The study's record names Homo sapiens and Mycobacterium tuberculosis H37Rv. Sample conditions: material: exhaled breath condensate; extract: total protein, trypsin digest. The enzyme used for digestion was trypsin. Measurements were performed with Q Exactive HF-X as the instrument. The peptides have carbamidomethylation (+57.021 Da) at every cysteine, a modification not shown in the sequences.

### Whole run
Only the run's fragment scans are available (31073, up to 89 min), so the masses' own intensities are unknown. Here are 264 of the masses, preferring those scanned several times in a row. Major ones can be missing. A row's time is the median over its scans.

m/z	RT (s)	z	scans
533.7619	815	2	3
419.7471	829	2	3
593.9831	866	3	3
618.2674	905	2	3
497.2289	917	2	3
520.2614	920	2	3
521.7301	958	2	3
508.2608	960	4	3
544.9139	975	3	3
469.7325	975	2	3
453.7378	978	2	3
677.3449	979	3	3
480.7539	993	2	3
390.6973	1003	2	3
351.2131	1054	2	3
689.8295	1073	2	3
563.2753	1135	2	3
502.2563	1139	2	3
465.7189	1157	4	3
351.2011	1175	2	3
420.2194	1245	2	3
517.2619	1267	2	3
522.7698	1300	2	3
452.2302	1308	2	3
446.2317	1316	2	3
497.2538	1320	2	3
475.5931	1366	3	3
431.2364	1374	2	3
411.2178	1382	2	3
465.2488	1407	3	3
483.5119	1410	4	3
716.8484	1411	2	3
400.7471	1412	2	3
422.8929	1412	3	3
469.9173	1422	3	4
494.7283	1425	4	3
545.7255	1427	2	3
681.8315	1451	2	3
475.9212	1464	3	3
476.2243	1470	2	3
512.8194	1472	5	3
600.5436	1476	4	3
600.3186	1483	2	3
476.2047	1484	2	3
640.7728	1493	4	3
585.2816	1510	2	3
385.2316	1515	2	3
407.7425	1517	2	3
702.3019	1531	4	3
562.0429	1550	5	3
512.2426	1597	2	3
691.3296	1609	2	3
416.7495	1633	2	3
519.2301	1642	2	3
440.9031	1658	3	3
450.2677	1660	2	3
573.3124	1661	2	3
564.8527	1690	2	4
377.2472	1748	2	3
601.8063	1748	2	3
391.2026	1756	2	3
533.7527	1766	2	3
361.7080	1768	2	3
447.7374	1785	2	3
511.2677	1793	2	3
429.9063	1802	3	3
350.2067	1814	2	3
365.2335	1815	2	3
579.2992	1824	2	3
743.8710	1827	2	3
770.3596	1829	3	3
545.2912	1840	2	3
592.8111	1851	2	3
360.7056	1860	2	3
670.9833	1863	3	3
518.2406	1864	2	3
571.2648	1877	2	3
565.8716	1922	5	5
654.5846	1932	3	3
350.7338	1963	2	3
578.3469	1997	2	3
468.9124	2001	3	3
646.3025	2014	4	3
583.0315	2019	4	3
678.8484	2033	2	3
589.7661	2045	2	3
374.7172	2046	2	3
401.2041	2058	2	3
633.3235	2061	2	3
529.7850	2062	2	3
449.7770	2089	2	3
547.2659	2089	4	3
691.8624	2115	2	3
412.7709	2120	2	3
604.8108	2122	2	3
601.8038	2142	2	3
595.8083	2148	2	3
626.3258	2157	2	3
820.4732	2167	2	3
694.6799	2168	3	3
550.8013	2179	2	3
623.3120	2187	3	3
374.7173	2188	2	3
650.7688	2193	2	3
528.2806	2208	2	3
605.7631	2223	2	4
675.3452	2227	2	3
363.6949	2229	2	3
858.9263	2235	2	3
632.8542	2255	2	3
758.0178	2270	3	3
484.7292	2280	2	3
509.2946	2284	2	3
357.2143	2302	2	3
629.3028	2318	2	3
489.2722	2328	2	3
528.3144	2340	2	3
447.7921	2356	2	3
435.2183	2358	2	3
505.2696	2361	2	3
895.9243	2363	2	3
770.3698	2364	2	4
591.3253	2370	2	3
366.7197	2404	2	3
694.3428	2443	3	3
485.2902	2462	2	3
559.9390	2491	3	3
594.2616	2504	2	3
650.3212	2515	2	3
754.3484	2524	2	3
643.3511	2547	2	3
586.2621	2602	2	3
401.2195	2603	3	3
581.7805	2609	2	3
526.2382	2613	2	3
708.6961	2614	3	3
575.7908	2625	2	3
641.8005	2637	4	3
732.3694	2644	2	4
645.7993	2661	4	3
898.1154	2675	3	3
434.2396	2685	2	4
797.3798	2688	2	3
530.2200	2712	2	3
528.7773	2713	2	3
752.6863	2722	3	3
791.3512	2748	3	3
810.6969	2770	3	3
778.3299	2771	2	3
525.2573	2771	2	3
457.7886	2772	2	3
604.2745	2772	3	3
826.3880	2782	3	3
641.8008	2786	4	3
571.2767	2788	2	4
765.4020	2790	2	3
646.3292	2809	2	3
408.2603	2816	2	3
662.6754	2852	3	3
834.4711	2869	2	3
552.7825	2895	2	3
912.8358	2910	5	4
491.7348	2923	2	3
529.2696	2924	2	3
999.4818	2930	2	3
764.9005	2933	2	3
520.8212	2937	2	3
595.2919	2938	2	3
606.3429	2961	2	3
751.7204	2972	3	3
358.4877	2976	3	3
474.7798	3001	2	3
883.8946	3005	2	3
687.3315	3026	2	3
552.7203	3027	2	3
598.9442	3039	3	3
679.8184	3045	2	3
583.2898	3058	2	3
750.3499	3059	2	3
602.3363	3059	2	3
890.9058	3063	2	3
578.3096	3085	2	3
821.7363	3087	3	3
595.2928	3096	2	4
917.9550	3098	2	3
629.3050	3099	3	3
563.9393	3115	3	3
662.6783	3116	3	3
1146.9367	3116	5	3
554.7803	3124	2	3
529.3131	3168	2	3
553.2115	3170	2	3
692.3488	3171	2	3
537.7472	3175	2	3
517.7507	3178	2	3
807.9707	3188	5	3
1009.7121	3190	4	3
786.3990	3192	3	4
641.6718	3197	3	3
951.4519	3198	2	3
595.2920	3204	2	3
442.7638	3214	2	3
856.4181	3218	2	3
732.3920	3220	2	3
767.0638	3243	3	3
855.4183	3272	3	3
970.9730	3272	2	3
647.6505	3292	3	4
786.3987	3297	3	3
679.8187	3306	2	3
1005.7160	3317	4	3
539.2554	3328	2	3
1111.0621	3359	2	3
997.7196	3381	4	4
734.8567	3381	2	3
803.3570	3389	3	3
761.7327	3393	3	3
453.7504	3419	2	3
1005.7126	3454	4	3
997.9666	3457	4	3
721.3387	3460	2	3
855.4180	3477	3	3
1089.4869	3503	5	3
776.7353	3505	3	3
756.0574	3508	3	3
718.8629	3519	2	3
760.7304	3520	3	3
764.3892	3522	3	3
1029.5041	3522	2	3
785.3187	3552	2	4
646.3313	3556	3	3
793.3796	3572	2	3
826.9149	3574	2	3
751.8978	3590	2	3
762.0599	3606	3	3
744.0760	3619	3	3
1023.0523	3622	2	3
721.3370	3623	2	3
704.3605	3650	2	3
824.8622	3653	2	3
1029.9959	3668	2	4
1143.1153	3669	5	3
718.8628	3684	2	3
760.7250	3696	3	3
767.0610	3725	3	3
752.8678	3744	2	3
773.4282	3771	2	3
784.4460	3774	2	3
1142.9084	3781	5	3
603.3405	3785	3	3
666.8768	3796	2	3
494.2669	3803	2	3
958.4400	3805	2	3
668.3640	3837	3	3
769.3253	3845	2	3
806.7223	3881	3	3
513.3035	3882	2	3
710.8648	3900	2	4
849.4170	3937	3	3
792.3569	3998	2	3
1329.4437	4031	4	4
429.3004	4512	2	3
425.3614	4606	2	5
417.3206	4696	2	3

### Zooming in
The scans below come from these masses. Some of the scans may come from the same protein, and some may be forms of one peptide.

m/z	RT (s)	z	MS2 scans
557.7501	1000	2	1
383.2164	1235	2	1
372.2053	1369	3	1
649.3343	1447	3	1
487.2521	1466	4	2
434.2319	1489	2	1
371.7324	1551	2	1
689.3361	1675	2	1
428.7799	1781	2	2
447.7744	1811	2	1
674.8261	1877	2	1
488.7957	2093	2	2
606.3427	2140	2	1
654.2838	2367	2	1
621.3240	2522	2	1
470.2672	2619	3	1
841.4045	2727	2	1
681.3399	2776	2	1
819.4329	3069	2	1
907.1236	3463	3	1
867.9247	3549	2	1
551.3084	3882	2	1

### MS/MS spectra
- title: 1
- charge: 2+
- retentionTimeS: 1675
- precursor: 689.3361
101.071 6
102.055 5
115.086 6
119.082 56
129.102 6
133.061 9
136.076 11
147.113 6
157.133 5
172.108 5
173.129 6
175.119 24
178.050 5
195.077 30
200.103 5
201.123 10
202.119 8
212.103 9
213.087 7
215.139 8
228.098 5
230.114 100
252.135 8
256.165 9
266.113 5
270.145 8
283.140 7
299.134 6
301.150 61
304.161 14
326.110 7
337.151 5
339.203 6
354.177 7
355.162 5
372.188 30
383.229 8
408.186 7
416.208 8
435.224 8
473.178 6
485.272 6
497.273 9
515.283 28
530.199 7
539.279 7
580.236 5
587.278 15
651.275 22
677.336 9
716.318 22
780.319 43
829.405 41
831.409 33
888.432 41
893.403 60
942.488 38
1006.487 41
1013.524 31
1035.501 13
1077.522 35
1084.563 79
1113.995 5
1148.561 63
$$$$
Putative peptide: TQAALLEAM[Oxidation]EER
Confidence in the match: 0.99
Matched peaks: immonium Q 101.071 | immonium E 102.055 | internal QA-CO 172.108 | y(1) 175.119 | internal QA 200.103 | a(2) 202.119 | b(2)-H2O 212.103 | b(2)-NH3 213.087 | b(2) 230.114 | internal AAL 256.165 | b(3)-H2O 283.140 | b(3) 301.150 | y(2) 304.161 | b(4)-H2O 354.177 | b(4)-NH3 355.162 | b(4) 372.188 | b(5) 485.272 | y(4) 580.236 | y(5)-CH4SO 587.278 | y(5) 651.275 | y(6)-CH4SO 716.318 | y(6) 780.319 | y(7)-CH4SO 829.405 | y(7) 893.403 | y(8)-CH4SO 942.488 | y(8) 1006.487 | y(9)-CH4SO 1013.524 | y(9) 1077.522 | y(10)-CH4SO 1084.563 | y(10) 1148.561

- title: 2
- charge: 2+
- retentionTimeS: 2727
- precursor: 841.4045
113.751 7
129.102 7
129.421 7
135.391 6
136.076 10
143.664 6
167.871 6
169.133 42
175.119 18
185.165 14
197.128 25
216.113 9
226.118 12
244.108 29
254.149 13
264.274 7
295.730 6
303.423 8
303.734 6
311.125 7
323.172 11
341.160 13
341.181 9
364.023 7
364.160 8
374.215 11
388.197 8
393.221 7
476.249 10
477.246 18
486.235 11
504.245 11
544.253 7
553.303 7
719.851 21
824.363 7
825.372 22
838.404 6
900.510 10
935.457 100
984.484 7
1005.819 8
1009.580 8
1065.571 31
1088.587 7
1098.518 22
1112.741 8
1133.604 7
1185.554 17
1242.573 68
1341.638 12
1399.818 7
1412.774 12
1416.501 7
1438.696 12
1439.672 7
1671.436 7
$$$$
Putative peptide: GWPVGSYPTYAEAQR
Confidence in the match: 0.99
Matched peaks: immonium Y 136.076 | internal PV-CO 169.133 | y(1) 175.119 | internal PV 197.128 | a(2) 216.113 | b(2) 244.108 | internal PVG 254.149 | b(3) 341.160 | internal PVGS 341.181 | y(3) 374.215 | y(4)-NH3 486.235 | internal PVGSY 504.245 | y(13)++ 719.851 | y(7) 838.404 | y(8) 935.457 | y(9) 1098.518 | y(10) 1185.554 | y(11) 1242.573 | y(12) 1341.638 | y(13) 1438.696

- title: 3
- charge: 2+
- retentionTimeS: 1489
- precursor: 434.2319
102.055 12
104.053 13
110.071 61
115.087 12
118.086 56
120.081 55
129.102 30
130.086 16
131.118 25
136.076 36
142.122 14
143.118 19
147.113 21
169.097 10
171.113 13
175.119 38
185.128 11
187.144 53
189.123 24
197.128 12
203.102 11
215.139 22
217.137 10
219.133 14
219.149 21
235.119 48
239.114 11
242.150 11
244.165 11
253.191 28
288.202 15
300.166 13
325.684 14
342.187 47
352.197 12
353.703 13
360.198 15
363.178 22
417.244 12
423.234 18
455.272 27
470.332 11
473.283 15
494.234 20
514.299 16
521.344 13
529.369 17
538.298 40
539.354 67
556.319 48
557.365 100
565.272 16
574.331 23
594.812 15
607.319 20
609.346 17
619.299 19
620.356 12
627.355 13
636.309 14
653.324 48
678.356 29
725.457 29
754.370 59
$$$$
Putative peptide: ITDYLSR
Confidence in the match: 0.95
Matched peaks: immonium Y 136.076 | y(1) 175.119 | a(2) 187.144 | b(2)-H2O 197.128 | b(2) 215.139 | y(4) 538.298 | y(5) 653.324 | y(6) 754.370

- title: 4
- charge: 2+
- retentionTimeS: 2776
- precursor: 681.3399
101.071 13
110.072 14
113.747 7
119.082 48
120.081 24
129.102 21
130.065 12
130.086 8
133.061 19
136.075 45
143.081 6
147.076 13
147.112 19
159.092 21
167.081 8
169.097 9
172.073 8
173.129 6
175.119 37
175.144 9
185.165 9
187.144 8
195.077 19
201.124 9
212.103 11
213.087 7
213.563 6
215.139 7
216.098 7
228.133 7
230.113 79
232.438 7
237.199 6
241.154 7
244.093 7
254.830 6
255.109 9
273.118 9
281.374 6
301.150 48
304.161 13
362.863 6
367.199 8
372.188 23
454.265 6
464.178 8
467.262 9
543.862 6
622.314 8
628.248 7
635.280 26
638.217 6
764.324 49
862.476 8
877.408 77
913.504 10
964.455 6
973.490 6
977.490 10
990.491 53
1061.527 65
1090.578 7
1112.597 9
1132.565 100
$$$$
Against scan 1, this peptide measures about 15.99 Da lighter. Recurring here: that scan's b(2), b(3), b(4), y(1) and y(2). Moved by the same mass: scan 1's y(5) to 635.280, y(6) to 764.324, y(7) to 877.408, y(8) to 990.491, y(9) to 1061.527.
Putative peptide: TQAALLEAMEER
Confidence in the match: 0.99
Matched peaks: immonium Q 101.071 | internal AA 143.081 | y(1) 175.119 | b(2)-H2O 212.103 | b(2)-NH3 213.087 | b(2) 230.113 | b(3) 301.150 | y(2) 304.161 | b(4) 372.188 | b(5)-H2O 467.262 | y(5) 635.280 | y(6) 764.324 | y(7) 877.408 | y(8) 990.491 | y(9) 1061.527 | y(10) 1132.565

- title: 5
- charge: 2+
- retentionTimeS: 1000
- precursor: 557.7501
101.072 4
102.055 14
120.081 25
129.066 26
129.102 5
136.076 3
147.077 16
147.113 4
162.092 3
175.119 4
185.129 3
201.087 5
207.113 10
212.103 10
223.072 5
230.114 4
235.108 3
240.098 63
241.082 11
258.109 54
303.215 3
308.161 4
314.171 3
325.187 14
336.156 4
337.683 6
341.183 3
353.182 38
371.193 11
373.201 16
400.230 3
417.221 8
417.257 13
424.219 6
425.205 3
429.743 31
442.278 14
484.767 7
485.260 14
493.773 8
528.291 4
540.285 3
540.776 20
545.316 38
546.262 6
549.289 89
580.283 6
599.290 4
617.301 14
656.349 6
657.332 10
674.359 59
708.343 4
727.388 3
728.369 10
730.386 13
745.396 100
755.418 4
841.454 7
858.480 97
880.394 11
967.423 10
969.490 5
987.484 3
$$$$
Putative peptide: FSGDQYNAGR
Confidence in the match: 0.90
Matched peaks: immonium Q 101.072 | immonium F 120.081 | immonium Y 136.076 | y(1) 175.119 | a(2) 207.113 | b(2) 235.108 | y(4) 417.221 | y(5) 580.283 | y(6) 708.343 | y(8) 880.394 | y(9) 967.423

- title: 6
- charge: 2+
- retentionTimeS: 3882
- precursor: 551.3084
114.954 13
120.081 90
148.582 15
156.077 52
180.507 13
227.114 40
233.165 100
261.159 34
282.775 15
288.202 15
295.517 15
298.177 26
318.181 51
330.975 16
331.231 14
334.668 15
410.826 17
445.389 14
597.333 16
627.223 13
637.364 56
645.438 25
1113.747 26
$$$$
Putative peptide: LFGFPTVIAH
Confidence in the match: 0.99
Matched peaks: immonium F 120.081 | y(1) 156.077 | y(2) 227.114 | a(2) 233.165 | b(2) 261.159 | internal PTV 298.177 | b(3) 318.181 | y(6) 637.364

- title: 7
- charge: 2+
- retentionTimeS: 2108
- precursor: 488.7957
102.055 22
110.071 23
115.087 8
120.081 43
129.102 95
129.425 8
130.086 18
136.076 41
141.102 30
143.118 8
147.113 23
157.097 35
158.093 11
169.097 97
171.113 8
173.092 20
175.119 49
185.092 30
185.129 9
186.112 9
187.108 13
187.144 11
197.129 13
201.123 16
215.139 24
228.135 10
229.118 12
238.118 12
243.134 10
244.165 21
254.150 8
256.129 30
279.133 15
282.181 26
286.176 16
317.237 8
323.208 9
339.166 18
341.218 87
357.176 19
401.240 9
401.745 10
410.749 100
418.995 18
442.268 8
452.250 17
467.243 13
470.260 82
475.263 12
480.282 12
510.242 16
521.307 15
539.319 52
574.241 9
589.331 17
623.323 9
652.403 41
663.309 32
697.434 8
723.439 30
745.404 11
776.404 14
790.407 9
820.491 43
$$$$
Putative peptide: GVPALPTPPK
Confidence in the match: 0.99
Matched peaks: a(2) 129.102 | y(1)-NH3 130.086 | y(1) 147.113 | b(2) 157.097 | y(2) 244.165 | b(3) 254.150 | internal PAL 282.181 | y(3)-H2O 323.208 | y(3) 341.218 | y(8)-H2O++ 401.745 | y(8)++ 410.749 | y(4) 442.268 | p-NH3++ 480.282 | y(5)-H2O 521.307 | y(5) 539.319 | y(6) 652.403 | y(7) 723.439 | y(8) 820.491

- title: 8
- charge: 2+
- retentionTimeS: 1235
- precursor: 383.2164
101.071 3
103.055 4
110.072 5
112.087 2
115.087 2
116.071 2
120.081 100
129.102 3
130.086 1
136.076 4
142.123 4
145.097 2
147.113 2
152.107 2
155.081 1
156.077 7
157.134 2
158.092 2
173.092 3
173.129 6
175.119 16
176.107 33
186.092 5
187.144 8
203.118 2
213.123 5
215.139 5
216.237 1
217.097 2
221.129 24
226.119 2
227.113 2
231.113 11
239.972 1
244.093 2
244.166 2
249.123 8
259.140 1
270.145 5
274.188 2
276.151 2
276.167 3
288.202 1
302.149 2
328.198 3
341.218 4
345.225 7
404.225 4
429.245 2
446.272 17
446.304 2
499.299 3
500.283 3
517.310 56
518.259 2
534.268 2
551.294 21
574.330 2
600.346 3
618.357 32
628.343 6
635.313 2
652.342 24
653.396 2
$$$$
Putative peptide: FTATGIR
Confidence in the match: 0.99
Matched peaks: immonium R-NH3 112.087 | immonium F 120.081 | internal TA-CO 145.097 | internal TA-H2O 155.081 | y(1)-NH3 158.092 | internal TA 173.092 | y(1) 175.119 | a(2) 221.129 | b(2)-H2O 231.113 | b(2) 249.123 | y(2) 288.202 | b(3)-H2O 302.149 | y(3)-NH3 328.198 | y(3) 345.225 | y(4)-NH3 429.245 | y(4) 446.272 | y(5)-H2O 499.299 | y(5)-NH3 500.283 | y(5) 517.310 | y(6)-H2O 600.346 | y(6) 618.357

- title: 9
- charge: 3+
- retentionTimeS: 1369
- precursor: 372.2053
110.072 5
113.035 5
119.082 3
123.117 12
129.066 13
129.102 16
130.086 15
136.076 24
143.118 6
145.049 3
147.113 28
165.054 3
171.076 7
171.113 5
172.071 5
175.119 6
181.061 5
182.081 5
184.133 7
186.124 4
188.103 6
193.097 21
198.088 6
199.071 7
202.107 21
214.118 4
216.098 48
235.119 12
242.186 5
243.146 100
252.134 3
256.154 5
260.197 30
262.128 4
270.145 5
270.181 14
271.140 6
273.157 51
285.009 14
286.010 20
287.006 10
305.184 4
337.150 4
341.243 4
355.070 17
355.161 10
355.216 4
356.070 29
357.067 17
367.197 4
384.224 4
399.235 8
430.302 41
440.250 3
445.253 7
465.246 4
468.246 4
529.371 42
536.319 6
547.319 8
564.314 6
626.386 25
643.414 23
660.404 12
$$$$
Putative peptide: GYPHLTATVR
Confidence in the match: 0.50
Close rivals: none of these (prob. 0.50)
Matched peaks: immonium H 110.072 | immonium Y 136.076 | y(1) 175.119 | a(2) 193.097 | y(7)++ 399.235 | y(5) 547.319 | y(6) 660.404

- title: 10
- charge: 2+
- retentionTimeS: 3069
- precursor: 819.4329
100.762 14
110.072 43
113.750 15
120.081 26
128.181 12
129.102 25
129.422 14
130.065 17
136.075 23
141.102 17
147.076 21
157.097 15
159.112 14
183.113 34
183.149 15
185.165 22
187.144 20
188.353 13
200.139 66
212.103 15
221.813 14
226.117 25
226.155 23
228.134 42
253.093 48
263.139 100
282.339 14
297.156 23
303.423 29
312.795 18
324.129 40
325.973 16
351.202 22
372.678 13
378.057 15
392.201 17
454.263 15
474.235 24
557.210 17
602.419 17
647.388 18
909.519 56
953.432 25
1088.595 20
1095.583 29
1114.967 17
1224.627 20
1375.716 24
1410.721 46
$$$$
Putative peptide: QVSVEGEPKPLPNPF
Confidence in the match: 0.80
Close rivals: none of these (prob. 0.20)
Matched peaks: immonium F 120.081 | a(2) 200.139 | b(2) 228.134 | y(2) 263.139 | b(3)-H2O 297.156 | y(4) 474.235 | internal PKPLPN 647.388 | y(8) 909.519 | y(10) 1095.583 | y(11) 1224.627 | b(13) 1375.716 | y(13) 1410.721

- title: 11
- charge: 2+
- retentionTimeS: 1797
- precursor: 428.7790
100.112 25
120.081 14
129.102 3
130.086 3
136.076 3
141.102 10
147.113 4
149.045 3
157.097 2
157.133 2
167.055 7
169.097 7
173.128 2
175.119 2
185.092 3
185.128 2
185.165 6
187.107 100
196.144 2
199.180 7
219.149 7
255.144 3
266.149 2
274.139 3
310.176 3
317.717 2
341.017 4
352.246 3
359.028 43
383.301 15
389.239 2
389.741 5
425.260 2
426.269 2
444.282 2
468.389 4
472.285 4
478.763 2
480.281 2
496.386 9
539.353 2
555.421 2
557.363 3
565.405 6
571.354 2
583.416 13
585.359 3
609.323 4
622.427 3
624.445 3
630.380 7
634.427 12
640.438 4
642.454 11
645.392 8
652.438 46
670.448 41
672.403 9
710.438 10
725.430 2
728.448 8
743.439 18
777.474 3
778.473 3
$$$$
Putative peptide: unassigned

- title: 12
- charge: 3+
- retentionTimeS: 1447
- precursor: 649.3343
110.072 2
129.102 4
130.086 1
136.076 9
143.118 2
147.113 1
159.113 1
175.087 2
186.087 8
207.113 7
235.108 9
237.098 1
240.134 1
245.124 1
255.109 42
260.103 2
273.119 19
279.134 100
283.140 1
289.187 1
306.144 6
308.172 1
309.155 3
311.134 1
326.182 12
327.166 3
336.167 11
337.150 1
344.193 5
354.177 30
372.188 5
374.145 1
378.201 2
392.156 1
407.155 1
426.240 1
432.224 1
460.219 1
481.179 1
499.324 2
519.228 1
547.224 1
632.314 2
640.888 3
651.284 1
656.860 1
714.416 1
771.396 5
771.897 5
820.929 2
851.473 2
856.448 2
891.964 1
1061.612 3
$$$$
Putative peptide: YAAVGGDHNPIHTNPIAAK
Confidence in the match: 0.99
Matched peaks: immonium H 110.072 | y(1)-H2O 129.102 | y(1)-NH3 130.086 | immonium Y 136.076 | y(1) 147.113 | a(2) 207.113 | b(2) 235.108 | y(3) 289.187 | b(3) 306.144 | y(8)++ 426.240 | y(5) 499.324 | y(12)++ 656.860 | y(7) 714.416 | y(15)++ 771.396 | y(15)++ 13C 771.897 | y(16)++ 820.929 | y(8) 851.473 | y(17)++ 856.448 | y(18)++ 891.964 | y(10) 1061.612

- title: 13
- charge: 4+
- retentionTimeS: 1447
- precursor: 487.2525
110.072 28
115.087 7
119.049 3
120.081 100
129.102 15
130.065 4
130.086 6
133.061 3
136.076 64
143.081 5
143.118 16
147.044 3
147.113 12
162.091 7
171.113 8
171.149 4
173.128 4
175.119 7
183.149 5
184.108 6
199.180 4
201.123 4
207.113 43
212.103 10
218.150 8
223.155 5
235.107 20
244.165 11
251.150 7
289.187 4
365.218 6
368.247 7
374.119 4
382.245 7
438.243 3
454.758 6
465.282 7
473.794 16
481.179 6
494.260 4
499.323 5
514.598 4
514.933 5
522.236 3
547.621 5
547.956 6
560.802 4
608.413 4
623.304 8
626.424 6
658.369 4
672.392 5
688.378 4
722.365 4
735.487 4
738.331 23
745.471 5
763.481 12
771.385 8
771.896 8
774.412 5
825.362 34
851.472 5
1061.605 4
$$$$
Same neutral mass as scan 12, in a different charge state and at about the same time. Shared peaks include that scan's b(2), y(1), y(3), y(5), y(8), y(10) and y(15)++.
Putative peptide: YAAVGGDHNPIHTNPIAAK
Confidence in the match: 0.99
Matched peaks: immonium H 110.072 | y(1)-H2O 129.102 | y(1)-NH3 130.086 | immonium Y 136.076 | y(1) 147.113 | y(2)-NH3 201.123 | a(2) 207.113 | y(2) 218.150 | b(2) 235.107 | y(3) 289.187 | y(12)+++ 438.243 | y(5) 499.323 | y(15)+++ 514.598 | y(15)+++ 13C 514.933 | y(16)+++ 547.621 | y(16)+++ 13C 547.956 | y(15)++ 771.385 | y(8) 851.472 | y(10) 1061.605
Probably mixed in: FSDEEFAK/2 at m/z 486.72, with y(3) 365.218 | y(4) 494.260 | y(5) 623.304 | y(6) 738.331 | y(7) 825.362

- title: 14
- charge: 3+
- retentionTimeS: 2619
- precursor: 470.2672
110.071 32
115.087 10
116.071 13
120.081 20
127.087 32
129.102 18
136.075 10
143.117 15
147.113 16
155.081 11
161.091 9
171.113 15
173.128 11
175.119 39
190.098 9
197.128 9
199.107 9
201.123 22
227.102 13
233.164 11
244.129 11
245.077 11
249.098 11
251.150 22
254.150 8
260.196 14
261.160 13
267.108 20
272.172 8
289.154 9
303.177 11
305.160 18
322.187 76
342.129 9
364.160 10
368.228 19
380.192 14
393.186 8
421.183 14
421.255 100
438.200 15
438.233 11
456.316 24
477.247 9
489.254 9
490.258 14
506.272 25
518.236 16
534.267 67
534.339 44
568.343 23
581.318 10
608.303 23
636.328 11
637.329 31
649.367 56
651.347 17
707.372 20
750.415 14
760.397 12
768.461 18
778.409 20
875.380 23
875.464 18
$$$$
Putative peptide: IHLDEVVM[Oxidation]PVLK
Confidence in the match: 0.90
Matched peaks: immonium H 110.071 | y(1)-H2O 129.102 | y(1) 147.113 | b(2) 251.150 | y(2) 260.196 | y(4) 456.316 | b(8)++ 477.247 | b(5) 608.303 | b(6) 707.372
Probably mixed in: GPEHLPEDLVFR/3 at m/z 470.25, with b(2) 155.081 | y(1) 175.119 | y(2) 322.187 | b(4) 421.183 | y(3) 421.255 | b(5) 534.267 | y(4) 534.339 | y(5) 649.367 | y(6) 778.409 | y(7) 875.464

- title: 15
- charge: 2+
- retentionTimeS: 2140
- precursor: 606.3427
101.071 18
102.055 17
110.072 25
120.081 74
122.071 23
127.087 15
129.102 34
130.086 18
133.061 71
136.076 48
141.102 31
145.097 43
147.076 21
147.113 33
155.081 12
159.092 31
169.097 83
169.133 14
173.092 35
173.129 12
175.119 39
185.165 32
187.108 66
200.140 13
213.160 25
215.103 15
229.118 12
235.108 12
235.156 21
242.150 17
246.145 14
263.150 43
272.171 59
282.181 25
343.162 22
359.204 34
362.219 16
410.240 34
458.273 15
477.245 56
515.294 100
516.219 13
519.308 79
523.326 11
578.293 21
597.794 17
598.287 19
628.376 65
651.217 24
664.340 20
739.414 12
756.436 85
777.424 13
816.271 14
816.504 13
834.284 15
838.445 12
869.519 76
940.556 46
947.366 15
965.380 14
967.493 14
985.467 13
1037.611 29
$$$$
Putative peptide: SSPALQLGVSPR
Confidence in the match: 0.99
Matched peaks: immonium Q 101.071 | a(2) 147.076 | y(1) 175.119 | y(2) 272.171 | internal PAL 282.181 | b(4) 343.162 | y(3) 359.204 | internal PALQ 410.240 | y(4) 458.273 | y(5) 515.294 | y(10)++ 519.308 | internal PALQL 523.326 | y(6) 628.376 | y(7)-NH3 739.414 | y(7) 756.436 | y(8) 869.519 | y(9) 940.556 | y(10) 1037.611

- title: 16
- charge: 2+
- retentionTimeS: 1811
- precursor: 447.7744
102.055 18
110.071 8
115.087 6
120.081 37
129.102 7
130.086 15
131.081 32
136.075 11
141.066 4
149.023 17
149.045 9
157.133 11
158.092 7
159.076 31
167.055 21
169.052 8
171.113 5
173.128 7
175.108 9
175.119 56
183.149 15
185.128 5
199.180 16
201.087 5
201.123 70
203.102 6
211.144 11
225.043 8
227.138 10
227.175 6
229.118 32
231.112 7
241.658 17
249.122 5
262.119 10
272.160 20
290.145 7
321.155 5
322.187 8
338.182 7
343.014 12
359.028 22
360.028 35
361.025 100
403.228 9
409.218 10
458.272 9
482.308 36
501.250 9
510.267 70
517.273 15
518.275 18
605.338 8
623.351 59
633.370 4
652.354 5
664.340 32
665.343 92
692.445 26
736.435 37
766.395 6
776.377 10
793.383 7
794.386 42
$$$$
Putative peptide: TTPLPPIR
Confidence in the match: 0.85
Close rivals: none of these (prob. 0.15)
Matched peaks: y(1)-NH3 158.092 | a(2) 175.108 | y(1) 175.119 | b(2) 203.102 | y(4)++ 241.658 | a(3) 272.160 | y(4) 482.308 | y(6) 692.445

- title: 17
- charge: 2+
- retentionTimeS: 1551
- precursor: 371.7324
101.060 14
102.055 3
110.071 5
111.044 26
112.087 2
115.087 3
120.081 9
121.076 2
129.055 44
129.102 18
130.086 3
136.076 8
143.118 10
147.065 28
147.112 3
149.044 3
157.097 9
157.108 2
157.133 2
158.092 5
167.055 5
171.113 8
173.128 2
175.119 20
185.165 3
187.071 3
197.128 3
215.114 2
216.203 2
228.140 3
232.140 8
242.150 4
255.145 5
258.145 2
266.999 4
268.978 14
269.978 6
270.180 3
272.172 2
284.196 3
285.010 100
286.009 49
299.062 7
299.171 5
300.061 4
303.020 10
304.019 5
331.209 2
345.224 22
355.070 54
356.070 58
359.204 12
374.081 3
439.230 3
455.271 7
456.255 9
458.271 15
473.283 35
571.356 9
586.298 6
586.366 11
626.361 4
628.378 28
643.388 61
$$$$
Putative peptide: VGIQLGR
Confidence in the match: 0.99
Matched peaks: immonium R-NH3 112.087 | a(2) 129.102 | b(2) 157.097 | y(1)-H2O 157.108 | y(1)-NH3 158.092 | y(1) 175.119 | y(2)-NH3 215.114 | y(2) 232.140 | b(3) 270.180 | internal GIQ 299.171 | y(3) 345.224 | y(4)-H2O 455.271 | y(4)-NH3 456.255 | y(4) 473.283 | y(5) 586.366 | y(6)-NH3 626.361 | y(6) 643.388

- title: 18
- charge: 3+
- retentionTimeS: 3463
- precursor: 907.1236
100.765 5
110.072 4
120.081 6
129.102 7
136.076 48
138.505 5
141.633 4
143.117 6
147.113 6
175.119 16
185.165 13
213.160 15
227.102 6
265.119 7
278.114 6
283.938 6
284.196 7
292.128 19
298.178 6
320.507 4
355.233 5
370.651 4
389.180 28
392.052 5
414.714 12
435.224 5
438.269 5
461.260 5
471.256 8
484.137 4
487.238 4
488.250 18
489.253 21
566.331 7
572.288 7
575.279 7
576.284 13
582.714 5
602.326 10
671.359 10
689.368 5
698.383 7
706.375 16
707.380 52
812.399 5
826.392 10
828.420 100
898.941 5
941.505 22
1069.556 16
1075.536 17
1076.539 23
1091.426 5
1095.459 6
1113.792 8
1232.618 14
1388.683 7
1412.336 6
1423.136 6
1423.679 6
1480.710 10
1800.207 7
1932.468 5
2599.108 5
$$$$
Putative peptide: IVAATQNPIEYEGTYQLPEAQLDR
Confidence in the match: 0.90
Matched peaks: immonium Y 136.076 | y(1) 175.119 | a(2) 185.165 | b(2) 213.160 | internal PE 227.102 | internal TY 265.119 | b(3) 284.196 | internal YQ 292.128 | b(4) 355.233 | y(7)++ 414.714 | b(5)-H2O 438.269 | y(8)++ 471.256 | b(6)-H2O 566.331 | y(5) 602.326 | b(7) 698.383 | y(7) 828.420 | y(8) 941.505 | y(9) 1069.556 | y(10) 1232.618

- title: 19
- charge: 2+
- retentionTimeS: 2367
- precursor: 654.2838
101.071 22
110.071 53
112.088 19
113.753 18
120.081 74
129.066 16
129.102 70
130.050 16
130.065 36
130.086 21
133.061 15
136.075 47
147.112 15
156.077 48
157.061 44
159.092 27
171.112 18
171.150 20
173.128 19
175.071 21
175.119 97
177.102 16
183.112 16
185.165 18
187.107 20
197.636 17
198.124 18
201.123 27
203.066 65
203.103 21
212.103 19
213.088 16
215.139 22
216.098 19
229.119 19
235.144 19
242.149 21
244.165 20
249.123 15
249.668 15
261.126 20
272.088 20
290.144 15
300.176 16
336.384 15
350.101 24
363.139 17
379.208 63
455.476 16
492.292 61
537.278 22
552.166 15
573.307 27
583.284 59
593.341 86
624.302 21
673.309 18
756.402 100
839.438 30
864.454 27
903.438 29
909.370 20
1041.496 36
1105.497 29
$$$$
Putative peptide: SDSDM[Oxidation]YTLGFR
Confidence in the match: 0.99
Matched peaks: immonium R-NH3 112.088 | immonium F 120.081 | immonium Y 136.075 | a(2) 175.071 | y(1) 175.119 | b(2) 203.066 | b(3)-H2O 272.088 | internal SDM[Oxidation] 350.101 | y(3) 379.208 | y(4) 492.292 | y(5) 593.341 | y(6) 756.402 | y(7)-CH4SO 839.438 | y(7) 903.438 | y(9)-CH4SO 1041.496 | y(9) 1105.497

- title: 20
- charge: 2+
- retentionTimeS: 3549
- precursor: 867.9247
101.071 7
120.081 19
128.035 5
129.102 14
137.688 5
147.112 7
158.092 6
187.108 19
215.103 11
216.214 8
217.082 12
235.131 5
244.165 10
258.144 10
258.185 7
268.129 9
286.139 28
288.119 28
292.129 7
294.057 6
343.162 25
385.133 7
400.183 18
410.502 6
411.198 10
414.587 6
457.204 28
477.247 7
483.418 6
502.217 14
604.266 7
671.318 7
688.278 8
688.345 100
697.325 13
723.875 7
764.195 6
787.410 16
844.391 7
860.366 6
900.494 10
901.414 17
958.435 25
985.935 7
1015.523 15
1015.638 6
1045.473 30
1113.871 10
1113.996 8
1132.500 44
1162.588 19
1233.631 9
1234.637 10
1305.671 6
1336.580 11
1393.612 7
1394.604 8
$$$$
Putative peptide: DVSEAAFDLVPNQAMK
Confidence in the match: 0.99
Matched peaks: immonium Q 101.071 | immonium F 120.081 | y(1)-H2O 129.102 | y(1) 147.112 | a(2) 187.108 | b(2) 215.103 | internal SEA 288.119 | internal PNQA 411.198 | y(4) 477.247 | b(5) 502.217 | y(6)-NH3 671.318 | y(6) 688.345 | y(7) 787.410 | y(8) 900.494 | y(9) 1015.523 | y(10) 1162.588 | y(11) 1233.631 | y(11) 13C 1234.637

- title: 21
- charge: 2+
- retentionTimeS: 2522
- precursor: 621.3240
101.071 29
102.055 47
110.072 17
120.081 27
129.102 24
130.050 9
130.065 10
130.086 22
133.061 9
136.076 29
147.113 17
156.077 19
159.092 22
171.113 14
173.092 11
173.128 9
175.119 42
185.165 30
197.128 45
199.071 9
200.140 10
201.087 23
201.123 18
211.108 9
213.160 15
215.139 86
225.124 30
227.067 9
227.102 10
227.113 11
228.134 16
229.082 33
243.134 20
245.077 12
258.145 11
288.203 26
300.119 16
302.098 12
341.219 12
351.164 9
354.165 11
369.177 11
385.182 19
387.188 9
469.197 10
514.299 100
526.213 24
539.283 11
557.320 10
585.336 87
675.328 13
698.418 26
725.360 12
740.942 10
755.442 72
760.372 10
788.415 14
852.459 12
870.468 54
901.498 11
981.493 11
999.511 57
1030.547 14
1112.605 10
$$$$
Putative peptide: ELEDGLAPELR
Confidence in the match: 0.99
Matched peaks: a(1) 102.055 | internal GL 171.113 | y(1) 175.119 | a(2) 215.139 | b(2)-H2O 225.124 | internal ED-H2O 227.067 | internal PE 227.102 | b(2) 243.134 | internal ED 245.077 | y(2) 288.203 | internal EDG 302.098 | b(3)-H2O 354.165 | b(4)-H2O 469.197 | y(4) 514.299 | b(5)-H2O 526.213 | y(5) 585.336 | y(6) 698.418 | y(7) 755.442 | y(8)-H2O 852.459 | y(8) 870.468 | y(9)-H2O 981.493 | y(9) 999.511 | y(10) 1112.605

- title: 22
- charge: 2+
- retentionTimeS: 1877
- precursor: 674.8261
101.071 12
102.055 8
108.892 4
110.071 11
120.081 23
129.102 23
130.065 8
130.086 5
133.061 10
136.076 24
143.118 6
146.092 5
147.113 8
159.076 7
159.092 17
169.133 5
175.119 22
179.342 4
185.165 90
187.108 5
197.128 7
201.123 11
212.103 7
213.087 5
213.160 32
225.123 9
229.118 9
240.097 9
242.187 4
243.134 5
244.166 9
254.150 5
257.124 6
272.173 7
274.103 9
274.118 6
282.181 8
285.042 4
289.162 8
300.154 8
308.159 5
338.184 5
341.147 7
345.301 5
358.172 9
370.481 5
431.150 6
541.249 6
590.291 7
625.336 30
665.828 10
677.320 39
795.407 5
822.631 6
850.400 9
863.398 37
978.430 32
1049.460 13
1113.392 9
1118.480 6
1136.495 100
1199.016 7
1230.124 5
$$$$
Putative peptide: VISADWSTAENR
Confidence in the match: 0.99
Matched peaks: immonium E 102.055 | internal SA 159.076 | immonium W 159.092 | y(1) 175.119 | a(2) 185.165 | internal IS 201.123 | b(2) 213.160 | internal SAD 274.103 | internal WS 274.118 | b(3)-H2O 282.181 | y(2) 289.162 | y(5) 590.291 | p-H2O++ 665.828 | y(6) 677.320 | y(7) 863.398 | y(8) 978.430 | y(9) 1049.460 | y(10)-H2O 1118.480 | y(10) 1136.495

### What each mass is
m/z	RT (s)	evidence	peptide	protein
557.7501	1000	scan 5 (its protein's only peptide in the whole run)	FSGDQYNAGR	ripB (rests on one peptide)
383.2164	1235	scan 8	FTATGIR	ethA
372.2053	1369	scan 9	GYPHLTATVR (only a guess)	htdX, if the peptide is right
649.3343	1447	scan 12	YAAVGGDHNPIHTNPIAAK	htdX
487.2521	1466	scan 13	YAAVGGDHNPIHTNPIAAK	htdX
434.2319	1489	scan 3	ITDYLSR	Rv2716
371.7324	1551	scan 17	VGIQLGR	lpdA
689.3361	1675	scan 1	TQAALLEAM[Oxidation]EER	moxR2
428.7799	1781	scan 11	unknown	-
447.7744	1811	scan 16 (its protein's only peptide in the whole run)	TTPLPPIR	Probable dehydrogenase/reductase (O07230) (rests on one peptide)
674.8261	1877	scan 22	VISADWSTAENR	ethA
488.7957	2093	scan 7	GVPALPTPPK	Probable transmembrane protein (O50451)
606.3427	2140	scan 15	SSPALQLGVSPR	moxR2
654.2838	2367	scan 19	SDSDM[Oxidation]YTLGFR	ethA
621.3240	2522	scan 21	ELEDGLAPELR	bpa
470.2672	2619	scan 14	IHLDEVVM[Oxidation]PVLK	desA1
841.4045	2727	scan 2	GWPVGSYPTYAEAQR	Probable transmembrane protein (O50451)
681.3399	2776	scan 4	TQAALLEAMEER	moxR2
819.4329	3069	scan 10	QVSVEGEPKPLPNPF (uncertain)	moxR2, if the peptide is right
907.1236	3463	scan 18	IVAATQNPIEYEGTYQLPEAQLDR	moxR2
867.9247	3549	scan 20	DVSEAAFDLVPNQAMK	desA1
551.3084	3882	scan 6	LFGFPTVIAH	htdX

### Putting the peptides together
- Scans 1, 4, 15 and 18: 3 peptides of Probable methanol dehydrogenase transcriptional regulatory protein MoxR2 (moxR2, I6YGX9, Mycobacterium tuberculosis). These scans cover residues 159-170, 186-209 and 281-292 of its 358 residues. Scan 10 may belong here too.
- Scans 2 and 7: 2 peptides of Probable transmembrane protein (Rv1234, O50451, Mycobacterium tuberculosis). These scans cover residues 24-48 of its 175 residues.
- Scans 6, 12 and 13: 2 peptides of 3-hydroxyacyl-thioester dehydratase X (htdX, O53664, Mycobacterium tuberculosis). These scans cover residues 184-212 of its 280 residues. Scan 9 may belong here too.
- Scans 8, 19 and 22: 3 peptides of FAD-containing monooxygenase EthA (ethA, P9WNF9, Mycobacterium tuberculosis). These scans cover residues 55-65, 104-115 and 320-326 of its 489 residues.
- Scans 14 and 20: 2 peptides of Putative acyl-[acyl-carrier-protein] desaturase DesA1 (desA1, P9WNZ7, Mycobacterium tuberculosis). These scans cover residues 206-221 and 257-268 of its 338 residues.